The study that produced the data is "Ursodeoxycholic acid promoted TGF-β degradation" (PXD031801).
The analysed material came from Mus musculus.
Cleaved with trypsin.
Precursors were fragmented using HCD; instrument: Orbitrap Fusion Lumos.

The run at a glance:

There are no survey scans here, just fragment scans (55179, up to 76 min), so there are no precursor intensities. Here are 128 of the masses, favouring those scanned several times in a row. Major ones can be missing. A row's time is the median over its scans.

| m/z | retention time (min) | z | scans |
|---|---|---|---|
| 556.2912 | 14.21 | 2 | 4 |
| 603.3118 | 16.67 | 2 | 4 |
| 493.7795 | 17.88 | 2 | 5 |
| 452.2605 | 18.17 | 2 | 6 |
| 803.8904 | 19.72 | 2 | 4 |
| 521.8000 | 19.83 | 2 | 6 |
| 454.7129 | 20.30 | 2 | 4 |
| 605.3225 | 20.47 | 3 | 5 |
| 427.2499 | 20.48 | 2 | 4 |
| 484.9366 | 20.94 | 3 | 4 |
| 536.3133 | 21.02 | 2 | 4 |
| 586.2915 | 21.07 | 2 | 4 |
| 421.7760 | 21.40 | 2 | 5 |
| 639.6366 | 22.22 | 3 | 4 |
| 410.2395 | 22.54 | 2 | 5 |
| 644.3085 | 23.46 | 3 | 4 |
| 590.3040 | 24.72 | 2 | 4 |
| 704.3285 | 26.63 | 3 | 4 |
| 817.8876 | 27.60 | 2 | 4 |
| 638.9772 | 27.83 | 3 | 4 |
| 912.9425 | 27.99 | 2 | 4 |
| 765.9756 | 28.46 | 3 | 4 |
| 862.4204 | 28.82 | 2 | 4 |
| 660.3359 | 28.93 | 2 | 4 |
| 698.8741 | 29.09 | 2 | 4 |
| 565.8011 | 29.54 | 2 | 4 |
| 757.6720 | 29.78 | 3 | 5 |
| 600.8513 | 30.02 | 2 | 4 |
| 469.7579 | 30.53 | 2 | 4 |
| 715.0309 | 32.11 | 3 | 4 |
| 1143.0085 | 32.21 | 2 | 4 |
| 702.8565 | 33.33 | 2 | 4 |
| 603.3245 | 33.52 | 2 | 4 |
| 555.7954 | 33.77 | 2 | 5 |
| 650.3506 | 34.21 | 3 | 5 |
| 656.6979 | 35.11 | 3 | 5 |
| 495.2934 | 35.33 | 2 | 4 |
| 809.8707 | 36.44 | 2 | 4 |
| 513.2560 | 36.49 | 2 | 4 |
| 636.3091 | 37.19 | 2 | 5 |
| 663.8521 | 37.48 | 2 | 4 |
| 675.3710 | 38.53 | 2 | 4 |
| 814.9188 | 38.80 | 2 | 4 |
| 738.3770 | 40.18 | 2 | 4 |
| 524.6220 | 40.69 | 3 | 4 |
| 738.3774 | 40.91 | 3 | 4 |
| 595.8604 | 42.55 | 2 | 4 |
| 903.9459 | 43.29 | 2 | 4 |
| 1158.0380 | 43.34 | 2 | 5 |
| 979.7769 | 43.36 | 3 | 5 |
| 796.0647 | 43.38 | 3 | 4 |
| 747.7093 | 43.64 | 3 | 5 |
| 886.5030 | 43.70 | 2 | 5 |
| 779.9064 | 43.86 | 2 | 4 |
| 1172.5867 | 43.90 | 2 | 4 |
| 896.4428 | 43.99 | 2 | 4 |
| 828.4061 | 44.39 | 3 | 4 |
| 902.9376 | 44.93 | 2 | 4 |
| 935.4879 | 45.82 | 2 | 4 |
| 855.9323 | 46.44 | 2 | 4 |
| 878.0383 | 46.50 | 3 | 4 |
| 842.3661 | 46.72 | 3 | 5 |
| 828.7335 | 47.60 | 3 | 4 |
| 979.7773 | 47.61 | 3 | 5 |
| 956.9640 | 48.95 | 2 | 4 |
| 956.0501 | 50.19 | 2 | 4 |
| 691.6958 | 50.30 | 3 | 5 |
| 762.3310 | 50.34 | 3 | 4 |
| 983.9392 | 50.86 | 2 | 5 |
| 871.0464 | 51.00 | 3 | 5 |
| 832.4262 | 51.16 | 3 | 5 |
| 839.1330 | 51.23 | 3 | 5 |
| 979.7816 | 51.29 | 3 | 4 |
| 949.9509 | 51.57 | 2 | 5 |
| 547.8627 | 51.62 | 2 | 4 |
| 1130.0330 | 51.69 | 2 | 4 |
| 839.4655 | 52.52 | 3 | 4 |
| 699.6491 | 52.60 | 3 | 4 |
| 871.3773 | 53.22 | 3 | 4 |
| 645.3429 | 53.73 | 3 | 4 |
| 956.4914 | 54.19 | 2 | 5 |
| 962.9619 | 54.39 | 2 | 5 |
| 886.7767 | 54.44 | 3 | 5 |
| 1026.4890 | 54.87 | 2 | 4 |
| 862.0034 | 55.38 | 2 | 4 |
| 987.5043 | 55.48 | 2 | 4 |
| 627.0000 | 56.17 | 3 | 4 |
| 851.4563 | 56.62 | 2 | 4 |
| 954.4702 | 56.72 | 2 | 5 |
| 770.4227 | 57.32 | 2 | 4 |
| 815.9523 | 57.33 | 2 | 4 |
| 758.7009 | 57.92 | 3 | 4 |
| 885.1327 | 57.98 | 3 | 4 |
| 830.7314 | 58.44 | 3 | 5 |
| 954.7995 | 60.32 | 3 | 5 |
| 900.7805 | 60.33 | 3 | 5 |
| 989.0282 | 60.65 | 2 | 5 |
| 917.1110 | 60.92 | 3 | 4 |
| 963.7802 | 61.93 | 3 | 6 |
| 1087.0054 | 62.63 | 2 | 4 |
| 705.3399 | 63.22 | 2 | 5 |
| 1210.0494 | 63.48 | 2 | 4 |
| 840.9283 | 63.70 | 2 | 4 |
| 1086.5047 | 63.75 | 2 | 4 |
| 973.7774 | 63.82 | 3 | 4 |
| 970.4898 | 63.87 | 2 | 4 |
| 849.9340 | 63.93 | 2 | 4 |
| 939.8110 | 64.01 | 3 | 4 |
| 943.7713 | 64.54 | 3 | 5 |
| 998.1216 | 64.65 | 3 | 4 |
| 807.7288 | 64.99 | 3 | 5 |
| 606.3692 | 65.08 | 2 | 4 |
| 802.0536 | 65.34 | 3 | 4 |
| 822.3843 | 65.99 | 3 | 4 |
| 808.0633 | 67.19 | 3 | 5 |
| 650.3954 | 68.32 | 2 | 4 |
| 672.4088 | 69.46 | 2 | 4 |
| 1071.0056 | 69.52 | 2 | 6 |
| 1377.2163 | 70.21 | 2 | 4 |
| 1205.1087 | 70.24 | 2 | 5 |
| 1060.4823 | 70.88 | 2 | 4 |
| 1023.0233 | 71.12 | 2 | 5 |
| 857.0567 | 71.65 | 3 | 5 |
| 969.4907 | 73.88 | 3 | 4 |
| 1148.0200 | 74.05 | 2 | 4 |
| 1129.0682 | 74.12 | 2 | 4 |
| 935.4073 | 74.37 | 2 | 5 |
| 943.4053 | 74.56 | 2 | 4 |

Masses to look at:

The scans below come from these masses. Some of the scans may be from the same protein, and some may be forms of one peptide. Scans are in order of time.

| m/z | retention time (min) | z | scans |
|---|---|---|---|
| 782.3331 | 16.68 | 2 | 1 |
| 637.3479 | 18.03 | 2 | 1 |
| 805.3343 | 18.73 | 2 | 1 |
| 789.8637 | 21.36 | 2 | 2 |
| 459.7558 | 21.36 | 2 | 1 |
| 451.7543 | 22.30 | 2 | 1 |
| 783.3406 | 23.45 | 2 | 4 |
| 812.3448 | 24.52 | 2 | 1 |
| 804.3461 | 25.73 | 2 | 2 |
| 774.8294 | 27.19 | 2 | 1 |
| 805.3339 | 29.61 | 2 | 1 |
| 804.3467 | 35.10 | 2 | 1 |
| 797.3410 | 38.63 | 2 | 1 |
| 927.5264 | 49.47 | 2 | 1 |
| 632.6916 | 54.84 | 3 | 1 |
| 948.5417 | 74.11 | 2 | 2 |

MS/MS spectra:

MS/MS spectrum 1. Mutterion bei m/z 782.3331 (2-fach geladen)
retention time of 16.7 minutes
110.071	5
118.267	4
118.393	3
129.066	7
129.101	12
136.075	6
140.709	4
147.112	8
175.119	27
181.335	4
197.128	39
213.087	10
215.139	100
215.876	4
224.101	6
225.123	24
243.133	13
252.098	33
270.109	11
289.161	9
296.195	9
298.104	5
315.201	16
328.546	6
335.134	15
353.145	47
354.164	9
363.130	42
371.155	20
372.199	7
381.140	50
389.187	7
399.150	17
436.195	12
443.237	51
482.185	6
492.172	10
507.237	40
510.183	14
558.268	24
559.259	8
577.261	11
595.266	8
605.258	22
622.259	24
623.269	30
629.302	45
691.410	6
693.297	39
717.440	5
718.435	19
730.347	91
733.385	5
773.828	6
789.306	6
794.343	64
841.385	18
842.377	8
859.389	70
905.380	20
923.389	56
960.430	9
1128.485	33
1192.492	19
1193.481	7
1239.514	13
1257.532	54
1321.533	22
Match: ELED[-18.0106]ATETADAM[+15.9949]NR, probability 0.55; alternatively ELEDAT[-18.0106]ETADAM[+15.9949]NR, probability 0.35
Too few site-determining ions to place the modification firmly.
Fragment matches, taking the likeliest candidate: 215.14: a2, 730.35: y7-CH4SO, 859.39: y8-CH4SO, 794.34: y7, 923.39: y8, 1257.53: y12-CH4SO, 443.24: y4-CH4SO, 629.30: y6-CH4SO, 507.24: y4, 693.30: y6, 252.10: int D[-18.0106]AT-H2O, 1128.49: b11, 623.27: b6-H2O, 175.12: y1, 225.12: b2-H2O, 622.26: y5, 1321.53: y12, 905.38: y8-H2O, 1192.49: y11, 399.15: int ED[-18.0106]AT, 243.13: b2, 436.20: y3, 270.11: int D[-18.0106]AT, 289.16: y2, 354.16: b3-H2O, 960.43: y9-CH4SO, 372.20: y3-CH4SO, 773.83: prec-NH3^2+, 298.10: int ED[-18.0106]A

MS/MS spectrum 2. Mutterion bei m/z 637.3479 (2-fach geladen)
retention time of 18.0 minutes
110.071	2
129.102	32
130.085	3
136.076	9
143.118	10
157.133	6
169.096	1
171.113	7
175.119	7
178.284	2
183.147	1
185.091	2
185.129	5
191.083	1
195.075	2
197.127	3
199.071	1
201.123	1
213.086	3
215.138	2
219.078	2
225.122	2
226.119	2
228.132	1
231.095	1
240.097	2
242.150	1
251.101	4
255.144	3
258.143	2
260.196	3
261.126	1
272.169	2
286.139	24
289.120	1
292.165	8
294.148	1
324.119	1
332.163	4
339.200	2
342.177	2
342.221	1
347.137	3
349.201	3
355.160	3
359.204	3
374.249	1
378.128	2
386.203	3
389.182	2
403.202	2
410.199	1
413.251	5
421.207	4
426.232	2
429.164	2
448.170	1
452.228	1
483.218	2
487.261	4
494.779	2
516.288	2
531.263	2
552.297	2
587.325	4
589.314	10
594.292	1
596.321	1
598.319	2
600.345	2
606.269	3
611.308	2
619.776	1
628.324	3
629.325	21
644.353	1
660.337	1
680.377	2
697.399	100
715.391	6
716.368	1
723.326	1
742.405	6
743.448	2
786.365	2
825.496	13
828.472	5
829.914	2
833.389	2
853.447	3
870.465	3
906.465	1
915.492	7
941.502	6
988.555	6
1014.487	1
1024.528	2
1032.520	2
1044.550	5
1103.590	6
Match: GLDYKPIQSPR, probability 0.99
Fragment matches: 697.40: y6, 286.14: b3, 825.50: y7, 143.12: a2, 136.08: imm. Y, 292.17: y5-NH3^2+, 915.49: b8, 171.11: b2, 175.12: y1, 1103.59: y9, 988.56: y8, 413.25: y7^2+, 487.26: y4, 349.20: y6^2+, 255.14: y2-NH3, 359.20: y3, 600.35: y5, 185.09: int SP, 680.38: y6-NH3, 258.14: a3, 272.17: y2, 494.78: y8^2+, 339.20: int PIQ, 342.18: y3-NH3, 552.30: y9^2+, 426.23: int PIQS, 242.15: int IQ
Probable second peptide in the scan: AIM[+15.9949]AQLPQEQK, charge 2, m/z 636.84; its peaks: 185.13: b2, 332.16: b3, 403.20: b4, 531.26: b5, 629.33: y5, 742.41: y6, 870.47: y7, 941.50: y8

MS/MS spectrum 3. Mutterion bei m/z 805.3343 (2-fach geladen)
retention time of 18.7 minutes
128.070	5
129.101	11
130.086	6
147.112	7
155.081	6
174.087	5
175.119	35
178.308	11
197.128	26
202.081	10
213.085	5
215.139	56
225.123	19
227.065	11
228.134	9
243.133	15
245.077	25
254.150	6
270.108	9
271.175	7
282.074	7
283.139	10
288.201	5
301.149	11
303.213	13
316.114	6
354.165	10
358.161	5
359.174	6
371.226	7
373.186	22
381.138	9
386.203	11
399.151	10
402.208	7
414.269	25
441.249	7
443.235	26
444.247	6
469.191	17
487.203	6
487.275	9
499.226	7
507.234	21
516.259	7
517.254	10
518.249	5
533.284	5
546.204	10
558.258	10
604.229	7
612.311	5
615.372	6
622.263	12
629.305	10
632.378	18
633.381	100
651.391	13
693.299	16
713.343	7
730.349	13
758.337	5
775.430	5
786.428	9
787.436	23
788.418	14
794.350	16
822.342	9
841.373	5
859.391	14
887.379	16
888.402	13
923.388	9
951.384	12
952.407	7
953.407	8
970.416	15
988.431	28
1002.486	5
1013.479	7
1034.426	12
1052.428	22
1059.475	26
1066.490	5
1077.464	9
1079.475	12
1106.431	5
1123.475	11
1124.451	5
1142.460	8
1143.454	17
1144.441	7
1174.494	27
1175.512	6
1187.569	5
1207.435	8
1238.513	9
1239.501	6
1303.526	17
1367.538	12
Match: ELEDAT[+27.9949]ETADAM[+15.9949]NR, probability 0.60; alternatively ELEDATET[+27.9949]ADAM[+15.9949]NR, probability 0.25
Too few site-determining ions to place the modification firmly.
Fragment matches, taking the likeliest candidate: 215.14: a2, 175.12: y1, 988.43: y9-CH4SO, 1174.49: b11, 443.24: y4-CH4SO, 1059.48: y10-CH4SO, 1052.43: y9, 507.23: y4, 225.12: b2-H2O, 469.19: b4-H2O, 693.30: y6, 794.35: y7, 243.13: b2, 970.42: b9-H2O, 859.39: y8-CH4SO, 730.35: y7-CH4SO, 1367.54: y12, 1034.43: y9-H2O, 622.26: y5, 1123.48: y10, 629.31: y6-CH4SO, 354.17: b3-H2O, 1238.51: y11, 923.39: y8, 316.11: int EDA, 487.20: b4, 1106.43: y10-NH3, 358.16: int LED

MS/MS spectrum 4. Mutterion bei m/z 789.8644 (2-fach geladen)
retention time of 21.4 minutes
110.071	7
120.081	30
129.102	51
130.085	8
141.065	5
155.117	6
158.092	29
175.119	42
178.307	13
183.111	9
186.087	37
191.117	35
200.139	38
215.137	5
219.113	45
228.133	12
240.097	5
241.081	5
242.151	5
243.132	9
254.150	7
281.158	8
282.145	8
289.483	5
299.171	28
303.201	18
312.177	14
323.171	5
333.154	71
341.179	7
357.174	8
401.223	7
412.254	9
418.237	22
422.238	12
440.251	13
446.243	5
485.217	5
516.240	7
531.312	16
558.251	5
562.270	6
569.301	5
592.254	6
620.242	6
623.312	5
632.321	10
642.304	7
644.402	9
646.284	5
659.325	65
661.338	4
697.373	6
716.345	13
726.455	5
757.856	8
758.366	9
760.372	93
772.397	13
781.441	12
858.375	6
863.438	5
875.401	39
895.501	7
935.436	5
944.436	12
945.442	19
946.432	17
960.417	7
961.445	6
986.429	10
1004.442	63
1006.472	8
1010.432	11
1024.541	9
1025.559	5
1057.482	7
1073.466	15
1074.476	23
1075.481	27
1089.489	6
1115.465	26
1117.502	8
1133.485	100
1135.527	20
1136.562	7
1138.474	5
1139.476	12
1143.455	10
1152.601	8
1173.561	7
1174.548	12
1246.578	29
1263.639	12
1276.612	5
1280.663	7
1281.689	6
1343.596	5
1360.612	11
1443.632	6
Match: FANIEEDTPSYHR, probability 0.99
Fragment matches: 1133.49: y9, 760.37: y6, 333.15: b3, 659.33: y5, 1004.44: y8, 219.11: b2, 175.12: y1, 875.40: y7, 200.14: int NI-CO, 191.12: a2, 120.08: imm. F, 1246.58: y10, 158.09: y1-NH3, 1115.47: y9-H2O, 312.18: y2, 228.13: int NI, 1360.61: y11, 986.43: y8-H2O, 243.13: int IE, 357.17: int NIE, 642.30: y5-NH3, 110.07: imm. H, 562.27: y4, 858.38: y7-NH3, 446.24: b4, 1343.60: y11-NH3, 485.22: int PSYH, 558.25: b5-NH3, 215.14: int IE-CO
Probable second peptide in the scan: NALQQENHIIDGVK, charge 2, m/z 789.91; its peaks: 186.09: b2, 299.17: b3, 303.20: y3, 531.31: y5, 895.50: y8, 935.44: b8, 1024.54: y9, 1152.60: y10, 1280.66: y11

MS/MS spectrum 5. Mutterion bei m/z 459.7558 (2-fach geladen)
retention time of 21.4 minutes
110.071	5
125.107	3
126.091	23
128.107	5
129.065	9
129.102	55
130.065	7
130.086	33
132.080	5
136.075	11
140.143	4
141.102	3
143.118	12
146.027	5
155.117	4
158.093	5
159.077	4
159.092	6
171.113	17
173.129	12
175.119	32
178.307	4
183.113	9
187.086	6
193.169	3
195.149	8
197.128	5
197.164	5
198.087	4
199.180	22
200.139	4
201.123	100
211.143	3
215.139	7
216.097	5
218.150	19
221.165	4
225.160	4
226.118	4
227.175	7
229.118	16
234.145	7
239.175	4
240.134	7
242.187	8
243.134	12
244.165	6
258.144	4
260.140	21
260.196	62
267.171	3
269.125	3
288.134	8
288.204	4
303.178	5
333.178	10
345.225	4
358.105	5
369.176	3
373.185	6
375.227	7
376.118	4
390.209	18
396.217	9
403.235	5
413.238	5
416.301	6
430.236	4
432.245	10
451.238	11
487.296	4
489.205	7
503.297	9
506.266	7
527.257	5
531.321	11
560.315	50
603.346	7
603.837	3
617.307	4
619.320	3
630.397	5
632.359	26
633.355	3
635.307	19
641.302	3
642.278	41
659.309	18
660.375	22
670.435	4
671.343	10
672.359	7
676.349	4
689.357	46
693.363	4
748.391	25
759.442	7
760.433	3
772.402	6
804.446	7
Match: [+42.0106]-KLEMDLK, probability 0.90
Fragment matches: 260.20: y2, 129.10: y1-H2O, 642.28: b5-NH3, 130.09: y1-NH3, 748.39: y6, 635.31: y5, 659.31: b5, 171.11: b1, 143.12: a1, 451.24: prec-NH3^2+, 396.22: b3-NH3, 242.19: y2-H2O, 506.27: y4, 489.21: int LEMD, 375.23: y3, 772.40: b6, 358.11: int EMD-H2O, 527.26: b4-NH3, 413.24: b3, 376.12: int EMD, 617.31: y5-H2O, 641.30: b5-H2O, 267.17: b2-NH3

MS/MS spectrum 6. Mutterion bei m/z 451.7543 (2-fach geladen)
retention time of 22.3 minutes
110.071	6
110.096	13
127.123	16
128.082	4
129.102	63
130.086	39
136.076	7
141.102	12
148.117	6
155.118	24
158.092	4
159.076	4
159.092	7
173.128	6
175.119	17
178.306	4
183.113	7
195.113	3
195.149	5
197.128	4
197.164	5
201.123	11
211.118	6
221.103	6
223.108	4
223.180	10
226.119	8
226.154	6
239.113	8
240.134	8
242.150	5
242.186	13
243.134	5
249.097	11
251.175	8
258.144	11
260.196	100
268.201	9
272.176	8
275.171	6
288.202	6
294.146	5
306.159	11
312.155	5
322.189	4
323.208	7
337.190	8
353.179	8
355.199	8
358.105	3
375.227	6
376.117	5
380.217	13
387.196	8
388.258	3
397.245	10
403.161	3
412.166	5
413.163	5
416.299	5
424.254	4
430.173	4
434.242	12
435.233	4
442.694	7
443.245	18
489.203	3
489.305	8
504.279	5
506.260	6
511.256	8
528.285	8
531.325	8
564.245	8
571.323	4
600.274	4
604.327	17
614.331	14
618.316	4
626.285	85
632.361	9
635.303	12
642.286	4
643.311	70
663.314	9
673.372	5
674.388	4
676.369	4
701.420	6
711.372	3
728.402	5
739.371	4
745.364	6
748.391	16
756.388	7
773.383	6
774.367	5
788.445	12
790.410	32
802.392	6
Compared with scan 5, the neutral mass is about 16.00 Da lighter. Shared peaks include scan 5's y2, y3, y4, y5 and y6. Moved by the same mass: that scan's b3 to 397.25, b5 to 643.31, b6 to 756.39.
Match: [+26.0157]-KLEMDLK, probability 0.90
Fragment matches: 260.20: y2, 626.29: b5-NH3, 643.31: b5, 129.10: y1-H2O, 130.09: y1-NH3, 155.12: b1, 443.25: prec-NH3^2+, 127.12: a1, 748.39: y6, 242.19: y2-H2O, 380.22: b3-NH3, 635.30: y5, 397.25: b3, 268.20: b2, 511.26: b4-NH3, 251.18: b2-NH3, 528.29: b4, 756.39: b6, 375.23: y3, 506.26: y4, 728.40: a6, 376.12: int EMD, 243.13: int LE, 739.37: b6-NH3, 489.20: int LEMD, 358.11: int EMD-H2O

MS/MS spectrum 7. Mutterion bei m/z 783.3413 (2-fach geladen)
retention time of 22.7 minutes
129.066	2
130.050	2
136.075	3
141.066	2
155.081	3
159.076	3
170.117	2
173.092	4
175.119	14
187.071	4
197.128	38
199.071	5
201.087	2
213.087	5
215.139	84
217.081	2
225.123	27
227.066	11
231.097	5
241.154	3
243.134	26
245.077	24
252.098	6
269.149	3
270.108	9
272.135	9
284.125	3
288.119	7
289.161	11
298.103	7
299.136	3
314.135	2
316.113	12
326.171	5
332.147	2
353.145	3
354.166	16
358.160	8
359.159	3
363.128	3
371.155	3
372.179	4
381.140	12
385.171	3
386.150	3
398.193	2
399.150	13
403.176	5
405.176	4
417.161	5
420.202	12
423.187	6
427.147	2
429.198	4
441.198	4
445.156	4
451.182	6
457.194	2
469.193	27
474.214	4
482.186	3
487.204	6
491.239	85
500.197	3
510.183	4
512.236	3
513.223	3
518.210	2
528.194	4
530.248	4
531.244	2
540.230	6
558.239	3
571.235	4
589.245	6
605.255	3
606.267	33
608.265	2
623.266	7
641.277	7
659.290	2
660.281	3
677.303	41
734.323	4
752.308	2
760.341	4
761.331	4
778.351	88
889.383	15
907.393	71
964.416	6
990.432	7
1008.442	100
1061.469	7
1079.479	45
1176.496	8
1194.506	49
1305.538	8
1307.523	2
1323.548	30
Match: ELEDATETADAMNR, probability 0.99
Fragment matches: 1008.44: y9, 778.35: y7, 491.24: y4, 215.14: a2, 907.39: y8, 1194.51: y11, 1079.48: y10, 677.30: y6, 606.27: y5, 1323.55: y12, 225.12: b2-H2O, 469.19: b4-H2O, 243.13: b2, 245.08: int ED, 354.17: b3-H2O, 889.38: b8, 175.12: y1, 420.20: y3, 316.11: int EDA, 227.07: int ED-H2O, 289.16: y2, 270.11: int DAT-H2O, 272.14: y2-NH3, 358.16: int LED, 1305.54: y12-H2O, 1176.50: y11-H2O, 1061.47: y10-H2O, 990.43: y9-H2O, 641.28: b6-H2O, 298.10: int EDA-H2O, 288.12: int DAT, 540.23: b5-H2O, 589.25: y5-NH3, 487.20: b4, 403.18: y3-NH3, 417.16: int EDAT, 231.10: int TE, 213.09: int TE-H2O, 474.21: y4-NH3, 761.33: y7-NH3, 187.07: int DA, 429.20: int LEDA, 372.18: b3, 760.34: y7-H2O, 530.25: a5, 173.09: int AT, 660.28: y6-NH3, 558.24: b5, 155.08: int AT-H2O, 359.16: int TADA, 159.08: int DA-CO, 659.29: b6, 314.14: int TET-H2O, 332.15: int TET, 217.08: int ED-CO

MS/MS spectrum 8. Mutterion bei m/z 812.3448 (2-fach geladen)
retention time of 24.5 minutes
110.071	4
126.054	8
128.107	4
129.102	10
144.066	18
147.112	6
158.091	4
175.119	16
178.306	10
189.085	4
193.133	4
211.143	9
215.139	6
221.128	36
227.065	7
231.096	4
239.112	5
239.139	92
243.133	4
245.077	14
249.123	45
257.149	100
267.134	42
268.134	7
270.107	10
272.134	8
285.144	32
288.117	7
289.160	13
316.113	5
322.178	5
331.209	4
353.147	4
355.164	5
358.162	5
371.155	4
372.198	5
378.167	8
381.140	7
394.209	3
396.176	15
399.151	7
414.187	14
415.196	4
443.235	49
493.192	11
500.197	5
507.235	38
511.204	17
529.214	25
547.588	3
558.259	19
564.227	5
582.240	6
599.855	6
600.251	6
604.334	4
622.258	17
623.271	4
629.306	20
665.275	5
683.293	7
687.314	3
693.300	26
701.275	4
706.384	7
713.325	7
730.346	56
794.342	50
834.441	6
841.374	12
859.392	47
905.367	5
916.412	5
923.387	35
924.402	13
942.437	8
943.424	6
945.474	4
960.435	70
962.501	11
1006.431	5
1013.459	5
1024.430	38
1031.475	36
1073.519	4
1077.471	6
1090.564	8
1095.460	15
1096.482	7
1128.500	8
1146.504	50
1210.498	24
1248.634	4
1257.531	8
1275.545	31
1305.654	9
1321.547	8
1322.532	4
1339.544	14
Match: [+42.0106]-ELEDATETADAM[+15.9949]NR, probability 0.35
Fragment matches: 257.15: a2, 960.44: y9-CH4SO, 730.35: y7-CH4SO, 794.34: y7, 1146.50: y11-CH4SO, 443.24: y4-CH4SO, 859.39: y8-CH4SO, 267.13: b2-H2O, 1024.43: y9, 507.24: y4, 1031.48: y10-CH4SO, 923.39: y8, 285.14: b2, 1275.55: y12-CH4SO, 693.30: y6, 529.21: b4, 1210.50: y11, 558.26: y5-CH4SO, 144.07: a1, 622.26: y5, 511.20: b4-H2O, 175.12: y1, 396.18: b3-H2O, 1095.46: y10, 414.19: b3, 1339.54: y12, 289.16: y2, 270.11: int DAT-H2O, 272.13: y2-NH3, 1321.55: y12-H2O, 683.29: b6-H2O, 288.12: int DAT, 582.24: b5-H2O, 1077.47: y10-H2O, 600.25: b5, 358.16: int LED, 372.20: y3-CH4SO, 316.11: int EDA, 1006.43: y9-H2O, 905.37: y8-H2O, 1322.53: y12-NH3, 158.09: y1-NH3

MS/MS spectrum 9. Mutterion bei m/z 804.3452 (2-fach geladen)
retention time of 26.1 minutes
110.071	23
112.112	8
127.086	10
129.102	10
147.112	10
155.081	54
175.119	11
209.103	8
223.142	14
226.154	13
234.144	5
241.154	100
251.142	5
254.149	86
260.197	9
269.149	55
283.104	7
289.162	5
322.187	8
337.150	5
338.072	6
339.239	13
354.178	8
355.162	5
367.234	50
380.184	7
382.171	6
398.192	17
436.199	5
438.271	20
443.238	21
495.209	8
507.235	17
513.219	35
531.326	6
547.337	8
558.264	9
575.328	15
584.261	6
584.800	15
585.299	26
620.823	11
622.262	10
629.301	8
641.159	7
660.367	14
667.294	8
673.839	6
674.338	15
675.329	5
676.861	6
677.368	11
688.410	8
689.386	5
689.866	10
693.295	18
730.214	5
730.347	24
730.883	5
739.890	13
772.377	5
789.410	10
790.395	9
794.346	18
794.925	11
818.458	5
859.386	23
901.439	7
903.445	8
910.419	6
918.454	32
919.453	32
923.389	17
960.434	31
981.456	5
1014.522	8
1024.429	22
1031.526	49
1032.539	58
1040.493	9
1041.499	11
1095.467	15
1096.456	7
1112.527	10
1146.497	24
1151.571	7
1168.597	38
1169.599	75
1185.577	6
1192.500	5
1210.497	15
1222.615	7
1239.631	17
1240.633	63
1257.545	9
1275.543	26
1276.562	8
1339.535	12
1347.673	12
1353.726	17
Match: [+26.0157]-ELEDATETADAM[+15.9949]NR, probability 0.80
Fragment matches: 241.15: a2, 269.15: b2, 513.22: b4, 960.43: y9-CH4SO, 1275.54: y12-CH4SO, 730.35: y7-CH4SO, 1146.50: y11-CH4SO, 859.39: y8-CH4SO, 1024.43: y9, 443.24: y4-CH4SO, 794.35: y7, 693.30: y6, 923.39: y8, 398.19: b3, 507.24: y4, 1210.50: y11, 1095.47: y10, 1339.54: y12, 175.12: y1, 622.26: y5, 558.26: y5-CH4SO, 629.30: y6-CH4SO, 495.21: b4-H2O, 667.29: b6-H2O, 380.18: b3-H2O, 584.26: b5, 436.20: y3, 289.16: y2, 251.14: b2-H2O, 1192.50: y11-H2O

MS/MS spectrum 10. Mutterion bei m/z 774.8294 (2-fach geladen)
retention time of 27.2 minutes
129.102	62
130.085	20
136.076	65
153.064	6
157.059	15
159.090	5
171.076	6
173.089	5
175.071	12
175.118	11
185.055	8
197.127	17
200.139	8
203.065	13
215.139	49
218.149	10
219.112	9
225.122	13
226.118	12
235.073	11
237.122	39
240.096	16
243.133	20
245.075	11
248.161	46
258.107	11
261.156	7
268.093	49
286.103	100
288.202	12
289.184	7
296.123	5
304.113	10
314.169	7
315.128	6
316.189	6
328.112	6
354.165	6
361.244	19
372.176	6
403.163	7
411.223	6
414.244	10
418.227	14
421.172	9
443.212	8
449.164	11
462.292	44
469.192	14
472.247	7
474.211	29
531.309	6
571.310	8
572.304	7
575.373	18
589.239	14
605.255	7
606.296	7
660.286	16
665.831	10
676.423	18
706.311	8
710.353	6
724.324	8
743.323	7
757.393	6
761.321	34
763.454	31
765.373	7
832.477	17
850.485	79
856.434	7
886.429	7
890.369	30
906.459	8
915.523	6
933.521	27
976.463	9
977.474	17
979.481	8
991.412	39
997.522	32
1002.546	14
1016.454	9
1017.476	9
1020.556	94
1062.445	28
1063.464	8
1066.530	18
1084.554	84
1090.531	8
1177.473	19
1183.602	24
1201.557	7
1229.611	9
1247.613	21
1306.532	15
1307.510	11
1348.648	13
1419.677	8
Compared with scan 7, the neutral mass is about 17.02 Da lighter. Recurring here: scan 7's b2, b3 and y1. Shifted by that mass: that scan's y4 to 474.21, y5 to 589.24, y7 to 761.32, y8 to 890.37, y9 to 991.41.
Match: ELEDATETADAMN[-17.0265]R, probability 0.70
Fragment matches: 215.14: a2, 991.41: y9, 761.32: y7, 890.37: y8, 474.21: y4, 1062.45: y10, 243.13: b2, 1177.47: y11, 1306.53: y12, 589.24: y5, 469.19: b4-H2O, 225.12: b2-H2O, 175.12: y1, 743.32: y7-H2O, 354.17: b3-H2O, 372.18: b3

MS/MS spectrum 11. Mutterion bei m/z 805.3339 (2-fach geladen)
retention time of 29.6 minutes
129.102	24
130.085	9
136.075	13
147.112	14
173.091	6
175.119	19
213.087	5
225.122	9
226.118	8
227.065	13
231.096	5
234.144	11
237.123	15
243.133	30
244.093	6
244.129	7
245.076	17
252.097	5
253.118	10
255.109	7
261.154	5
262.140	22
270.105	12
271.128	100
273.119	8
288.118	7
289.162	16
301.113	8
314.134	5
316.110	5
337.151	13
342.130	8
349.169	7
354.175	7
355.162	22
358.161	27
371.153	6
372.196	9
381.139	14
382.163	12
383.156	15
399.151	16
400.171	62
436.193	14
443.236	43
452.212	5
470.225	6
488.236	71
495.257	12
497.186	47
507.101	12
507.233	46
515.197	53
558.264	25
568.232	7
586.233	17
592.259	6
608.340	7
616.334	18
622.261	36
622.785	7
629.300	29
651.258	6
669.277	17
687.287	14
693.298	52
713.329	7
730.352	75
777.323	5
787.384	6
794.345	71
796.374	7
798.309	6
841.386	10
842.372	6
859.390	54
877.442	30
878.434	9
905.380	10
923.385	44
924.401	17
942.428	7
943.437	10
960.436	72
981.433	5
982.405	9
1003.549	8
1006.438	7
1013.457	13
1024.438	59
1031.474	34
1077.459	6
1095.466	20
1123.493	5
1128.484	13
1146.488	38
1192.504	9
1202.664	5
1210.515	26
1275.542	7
Match: [+27.9949]-ELEDATETADAM[+15.9949]NR, probability 0.85
Fragment matches: 271.13: b2, 960.44: y9-CH4SO, 794.35: y7, 400.17: b3, 1024.44: y9, 859.39: y8-CH4SO, 515.20: b4, 693.30: y6, 497.19: b4-H2O, 507.23: y4, 923.39: y8, 443.24: y4-CH4SO, 622.26: y5, 1031.47: y10-CH4SO, 243.13: a2, 629.30: y6-CH4SO, 358.16: int LED, 558.26: y5-CH4SO, 1095.47: y10, 175.12: y1, 669.28: b6-H2O, 586.23: b5, 245.08: int ED, 289.16: y2, 436.19: y3, 687.29: b6, 227.07: int ED-H2O, 382.16: b3-H2O, 253.12: b2-H2O, 905.38: y8-H2O, 372.20: y3-CH4SO, 1275.54: y12-CH4SO, 288.12: int DAT, 798.31: b7-H2O, 1077.46: y10-H2O, 173.09: int AT, 777.32: y7-NH3, 213.09: int TE-H2O, 231.10: int TE

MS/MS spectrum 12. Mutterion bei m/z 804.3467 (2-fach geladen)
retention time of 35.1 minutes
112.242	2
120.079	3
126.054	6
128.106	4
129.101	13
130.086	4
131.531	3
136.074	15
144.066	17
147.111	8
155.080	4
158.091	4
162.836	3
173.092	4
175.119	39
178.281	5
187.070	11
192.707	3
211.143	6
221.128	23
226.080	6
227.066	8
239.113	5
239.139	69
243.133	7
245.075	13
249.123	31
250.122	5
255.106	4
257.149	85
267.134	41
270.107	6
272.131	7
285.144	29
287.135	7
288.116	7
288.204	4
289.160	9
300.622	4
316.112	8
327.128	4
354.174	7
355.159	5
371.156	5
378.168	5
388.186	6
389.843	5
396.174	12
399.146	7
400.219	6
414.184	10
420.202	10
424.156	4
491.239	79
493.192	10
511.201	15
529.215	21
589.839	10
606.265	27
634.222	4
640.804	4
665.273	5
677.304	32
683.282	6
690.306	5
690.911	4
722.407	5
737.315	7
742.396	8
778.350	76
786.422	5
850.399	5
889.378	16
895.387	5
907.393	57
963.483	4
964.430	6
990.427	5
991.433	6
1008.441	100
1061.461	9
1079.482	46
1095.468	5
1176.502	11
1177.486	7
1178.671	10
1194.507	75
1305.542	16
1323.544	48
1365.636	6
Relative to scan 7, this peptide measures about 42.01 Da heavier. The peaks in common include that scan's y5, y6, y7, y8, y9, y10, y11 and y12. Moved by the same mass: that scan's b2 to 285.14, b3 to 414.18, b4 to 529.22.
Match: [+42.0106]-ELEDATETADAMNR, probability 0.65
Fragment matches: 1008.44: y9, 257.15: a2, 491.24: y4, 778.35: y7, 1194.51: y11, 907.39: y8, 1323.54: y12, 1079.48: y10, 267.13: b2-H2O, 175.12: y1, 677.30: y6, 285.14: b2, 606.27: y5, 529.22: b4, 144.07: a1, 889.38: y8-H2O, 1305.54: y12-H2O, 511.20: b4-H2O, 245.08: int ED, 396.17: b3-H2O, 187.07: int DA, 1176.50: y11-H2O, 420.20: y3, 414.18: b3, 289.16: y2, 1061.46: y10-H2O, 227.07: int ED-H2O, 316.11: int EDA, 1177.49: y11-NH3, 243.13: int LE, 288.12: int DAT, 270.11: int DAT-H2O, 683.28: b6-H2O, 990.43: y9-H2O, 155.08: int AT-H2O, 173.09: int AT, 158.09: y1-NH3

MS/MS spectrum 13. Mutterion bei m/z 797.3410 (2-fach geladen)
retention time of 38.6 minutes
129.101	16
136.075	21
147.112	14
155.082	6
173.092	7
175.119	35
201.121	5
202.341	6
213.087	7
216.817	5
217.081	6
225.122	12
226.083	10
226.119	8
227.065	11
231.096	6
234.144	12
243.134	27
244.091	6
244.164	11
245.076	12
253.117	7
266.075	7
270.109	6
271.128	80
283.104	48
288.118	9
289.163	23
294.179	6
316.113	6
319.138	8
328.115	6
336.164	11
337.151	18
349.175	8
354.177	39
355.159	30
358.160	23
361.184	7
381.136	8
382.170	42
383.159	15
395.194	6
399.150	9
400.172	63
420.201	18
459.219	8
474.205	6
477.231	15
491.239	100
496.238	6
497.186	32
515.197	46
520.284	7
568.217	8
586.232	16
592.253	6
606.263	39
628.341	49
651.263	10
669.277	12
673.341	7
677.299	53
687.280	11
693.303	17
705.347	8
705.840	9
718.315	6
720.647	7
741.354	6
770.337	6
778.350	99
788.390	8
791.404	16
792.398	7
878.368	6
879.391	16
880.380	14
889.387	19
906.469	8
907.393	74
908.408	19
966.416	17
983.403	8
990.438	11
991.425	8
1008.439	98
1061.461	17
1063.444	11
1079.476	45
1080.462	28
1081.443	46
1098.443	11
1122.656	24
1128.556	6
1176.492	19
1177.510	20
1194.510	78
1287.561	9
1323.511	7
Against scan 11, this peptide measures about 15.99 Da lighter. Recurring here: scan 11's b2, b3, b4, b5, b6, y1 and y2. Moved by the same mass: scan 11's y3 to 420.20, y4 to 491.24, y5 to 606.26, y6 to 677.30, y7 to 778.35.
Match: [+27.9949]-ELEDATETADAMNR, probability 0.85
Fragment matches: 491.24: y4, 778.35: y7, 1008.44: y9, 271.13: b2, 1194.51: y11, 907.39: y8, 400.17: b3, 677.30: y6, 515.20: b4, 1079.48: y10, 606.26: y5, 175.12: y1, 497.19: b4-H2O, 243.13: a2, 358.16: int LED, 289.16: y2, 1176.49: y11-H2O, 889.39: y8-H2O, 420.20: y3, 1061.46: y10-H2O, 586.23: b5, 669.28: b6-H2O, 245.08: int ED, 990.44: y9-H2O, 227.07: int ED-H2O, 687.28: b6, 288.12: int DAT, 253.12: b2-H2O, 213.09: int TE-H2O, 173.09: int AT, 270.11: int DAT-H2O, 155.08: int AT-H2O, 316.11: int EDA, 231.10: int TE, 217.08: int ED-CO

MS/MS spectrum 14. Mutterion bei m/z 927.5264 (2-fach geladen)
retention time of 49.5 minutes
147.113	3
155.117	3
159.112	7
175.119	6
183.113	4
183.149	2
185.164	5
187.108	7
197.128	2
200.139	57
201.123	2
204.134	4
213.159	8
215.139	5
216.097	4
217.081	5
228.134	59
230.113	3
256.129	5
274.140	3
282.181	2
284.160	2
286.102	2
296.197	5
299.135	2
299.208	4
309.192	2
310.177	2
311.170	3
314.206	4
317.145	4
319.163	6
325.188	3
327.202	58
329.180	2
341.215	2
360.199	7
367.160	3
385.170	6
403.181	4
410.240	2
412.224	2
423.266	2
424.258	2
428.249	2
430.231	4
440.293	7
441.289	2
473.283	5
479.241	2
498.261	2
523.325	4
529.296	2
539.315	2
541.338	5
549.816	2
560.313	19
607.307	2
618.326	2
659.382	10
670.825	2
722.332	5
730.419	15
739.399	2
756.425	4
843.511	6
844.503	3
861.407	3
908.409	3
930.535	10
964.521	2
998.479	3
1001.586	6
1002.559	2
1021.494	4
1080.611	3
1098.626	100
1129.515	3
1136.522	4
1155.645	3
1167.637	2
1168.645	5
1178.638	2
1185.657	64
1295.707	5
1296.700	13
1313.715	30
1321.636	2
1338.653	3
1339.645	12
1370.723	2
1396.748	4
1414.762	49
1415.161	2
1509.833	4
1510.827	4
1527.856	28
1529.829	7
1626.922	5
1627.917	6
Match: NIVLTQSPASLAVSLGQR, probability 0.99
From: Ig kappa chain V-III region MOPC 63 (P01661)
Fragment matches: 1098.63: y11, 1185.66: y12, 228.13: b2, 327.20: b3, 200.14: a2, 1414.76: y14, 1313.72: y13, 1527.86: y15, 560.31: y5, 730.42: y7, 1296.70: y13-NH3, 930.54: y9, 659.38: y6, 213.16: int IV, 159.11: int VS-CO, 360.20: y3, 187.11: int VS, 1627.92: y16 iso1, 175.12: y1, 843.51: y8, 541.34: b5, 256.13: int SPA, 1626.92: y16, 473.28: y4, 215.14: int LT, 1295.71: y13-H2O, 185.16: int IV-CO, 296.20: int VLT-H2O, 317.15: int TQS, 314.21: int VLT, 216.10: int QS, 1510.83: y15-NH3, 183.11: int SL-H2O, 430.23: int LTQS, 523.33: b5-H2O, 756.43: b7, 1396.75: y14-H2O, 1509.83: y15-H2O, 299.21: a3, 230.11: int TQ, 1080.61: y11-H2O, 201.12: int SL, 1167.64: y12-H2O, 310.18: b3-NH3, 299.14: int TQS-H2O, 739.40: b7-NH3, 309.19: b3-H2O, 197.13: int LT-H2O, 1178.64: b12-NH3, 539.32: int PASLAV, 549.82: y11^2+

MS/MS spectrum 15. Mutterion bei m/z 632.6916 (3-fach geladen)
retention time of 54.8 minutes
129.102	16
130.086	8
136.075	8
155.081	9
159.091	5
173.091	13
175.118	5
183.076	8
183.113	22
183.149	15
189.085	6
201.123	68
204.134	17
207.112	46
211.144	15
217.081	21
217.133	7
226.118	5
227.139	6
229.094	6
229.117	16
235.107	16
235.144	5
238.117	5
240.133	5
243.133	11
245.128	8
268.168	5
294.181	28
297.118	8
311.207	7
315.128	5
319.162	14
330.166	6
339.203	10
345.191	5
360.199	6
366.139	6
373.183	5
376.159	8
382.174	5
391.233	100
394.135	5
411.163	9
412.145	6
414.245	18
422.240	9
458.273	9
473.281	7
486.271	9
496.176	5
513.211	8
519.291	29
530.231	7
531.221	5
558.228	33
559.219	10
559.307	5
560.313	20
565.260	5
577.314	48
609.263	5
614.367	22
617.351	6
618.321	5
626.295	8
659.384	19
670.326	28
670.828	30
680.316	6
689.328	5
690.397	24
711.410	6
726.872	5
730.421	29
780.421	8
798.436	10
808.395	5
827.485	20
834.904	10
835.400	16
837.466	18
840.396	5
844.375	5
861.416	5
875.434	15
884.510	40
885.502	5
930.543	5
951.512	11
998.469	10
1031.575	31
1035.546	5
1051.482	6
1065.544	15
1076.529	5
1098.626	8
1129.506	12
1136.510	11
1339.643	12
Compared with scan 14, this peptide measures about 42.01 Da heavier. The peaks in common include that scan's y1, y3, y4, y5, y6, y7, y9 and y11. Moved by the same mass: scan 14's b7 to 798.44.
Match: [+42.0106]-NIVLTQSPASLAVSLGQR, probability 0.90
From: Ig kappa chain V-III region MOPC 63 (P01661)
Fragment matches: 730.42: y7, 560.31: y5, 659.38: y6, 798.44: b7, 1098.63: y11, 780.42: b7-H2O, 473.28: y4, 711.41: b6, 360.20: y3, 1035.55: b10-H2O, 175.12: y1, 930.54: y9
Probable second peptide in the scan: EANNFLWPFK, charge 2, m/z 633.32; its peaks: 294.18: y2, 315.13: b3, 391.23: y3, 577.31: y4, 689.33: b6, 690.40: y5, 837.47: y6, 951.51: y7

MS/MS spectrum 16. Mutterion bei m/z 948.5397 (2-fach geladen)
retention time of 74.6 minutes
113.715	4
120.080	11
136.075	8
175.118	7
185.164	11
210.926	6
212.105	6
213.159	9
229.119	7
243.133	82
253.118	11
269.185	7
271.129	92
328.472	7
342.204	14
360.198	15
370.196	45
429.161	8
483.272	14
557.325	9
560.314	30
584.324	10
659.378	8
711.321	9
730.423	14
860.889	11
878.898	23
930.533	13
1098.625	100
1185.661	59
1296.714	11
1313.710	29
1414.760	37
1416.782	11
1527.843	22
Same neutral mass as scan 15, at another charge, but 20 min later. Shared peaks include scan 15's y1, y3, y5, y6, y7, y9 and y11.
Match: [+42.0106]-NIVLTQSPASLAVSLGQR, probability 0.90
From: Ig kappa chain V-III region MOPC 63 (P01661)
Fragment matches: 1098.63: y11, 1185.66: y12, 1414.76: y14, 560.31: y5, 1313.71: y13, 1527.84: y15, 360.20: y3, 730.42: y7, 930.53: y9, 185.16: int IV-CO, 253.12: b2-NH3, 584.32: y12-H2O^2+, 213.16: int IV, 659.38: y6, 175.12: y1

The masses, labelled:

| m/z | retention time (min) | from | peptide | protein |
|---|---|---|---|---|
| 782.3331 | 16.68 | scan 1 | ELED[-18.0106]ATETADAM[+15.9949]NR (site uncertain) | - |
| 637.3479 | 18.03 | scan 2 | GLDYKPIQSPR | - |
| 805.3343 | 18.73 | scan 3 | ELEDAT[+27.9949]ETADAM[+15.9949]NR (site uncertain) | - |
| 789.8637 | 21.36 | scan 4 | FANIEEDTPSYHR | - |
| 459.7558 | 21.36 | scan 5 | [+42.0106]-KLEMDLK | - |
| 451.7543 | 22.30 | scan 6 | [+26.0157]-KLEMDLK | - |
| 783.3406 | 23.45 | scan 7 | ELEDATETADAMNR | - |
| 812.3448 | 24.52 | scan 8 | [+42.0106]-ELEDATETADAM[+15.9949]NR (only a guess) | - |
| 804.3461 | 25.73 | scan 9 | [+26.0157]-ELEDATETADAM[+15.9949]NR (uncertain) | - |
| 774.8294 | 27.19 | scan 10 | ELEDATETADAMN[-17.0265]R (uncertain) | - |
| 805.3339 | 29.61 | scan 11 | [+27.9949]-ELEDATETADAM[+15.9949]NR | - |
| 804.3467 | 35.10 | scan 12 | [+42.0106]-ELEDATETADAMNR (uncertain) | - |
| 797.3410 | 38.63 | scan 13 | [+27.9949]-ELEDATETADAMNR | - |
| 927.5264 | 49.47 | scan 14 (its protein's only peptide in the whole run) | NIVLTQSPASLAVSLGQR | Ig kappa chain V-III region MOPC 63 (P01661) (rests on one peptide) |
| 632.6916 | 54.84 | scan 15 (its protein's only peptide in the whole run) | [+42.0106]-NIVLTQSPASLAVSLGQR | Ig kappa chain V-III region MOPC 63 (P01661) (rests on one peptide) |
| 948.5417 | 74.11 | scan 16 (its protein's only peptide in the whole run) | [+42.0106]-NIVLTQSPASLAVSLGQR | Ig kappa chain V-III region MOPC 63 (P01661) (rests on one peptide) |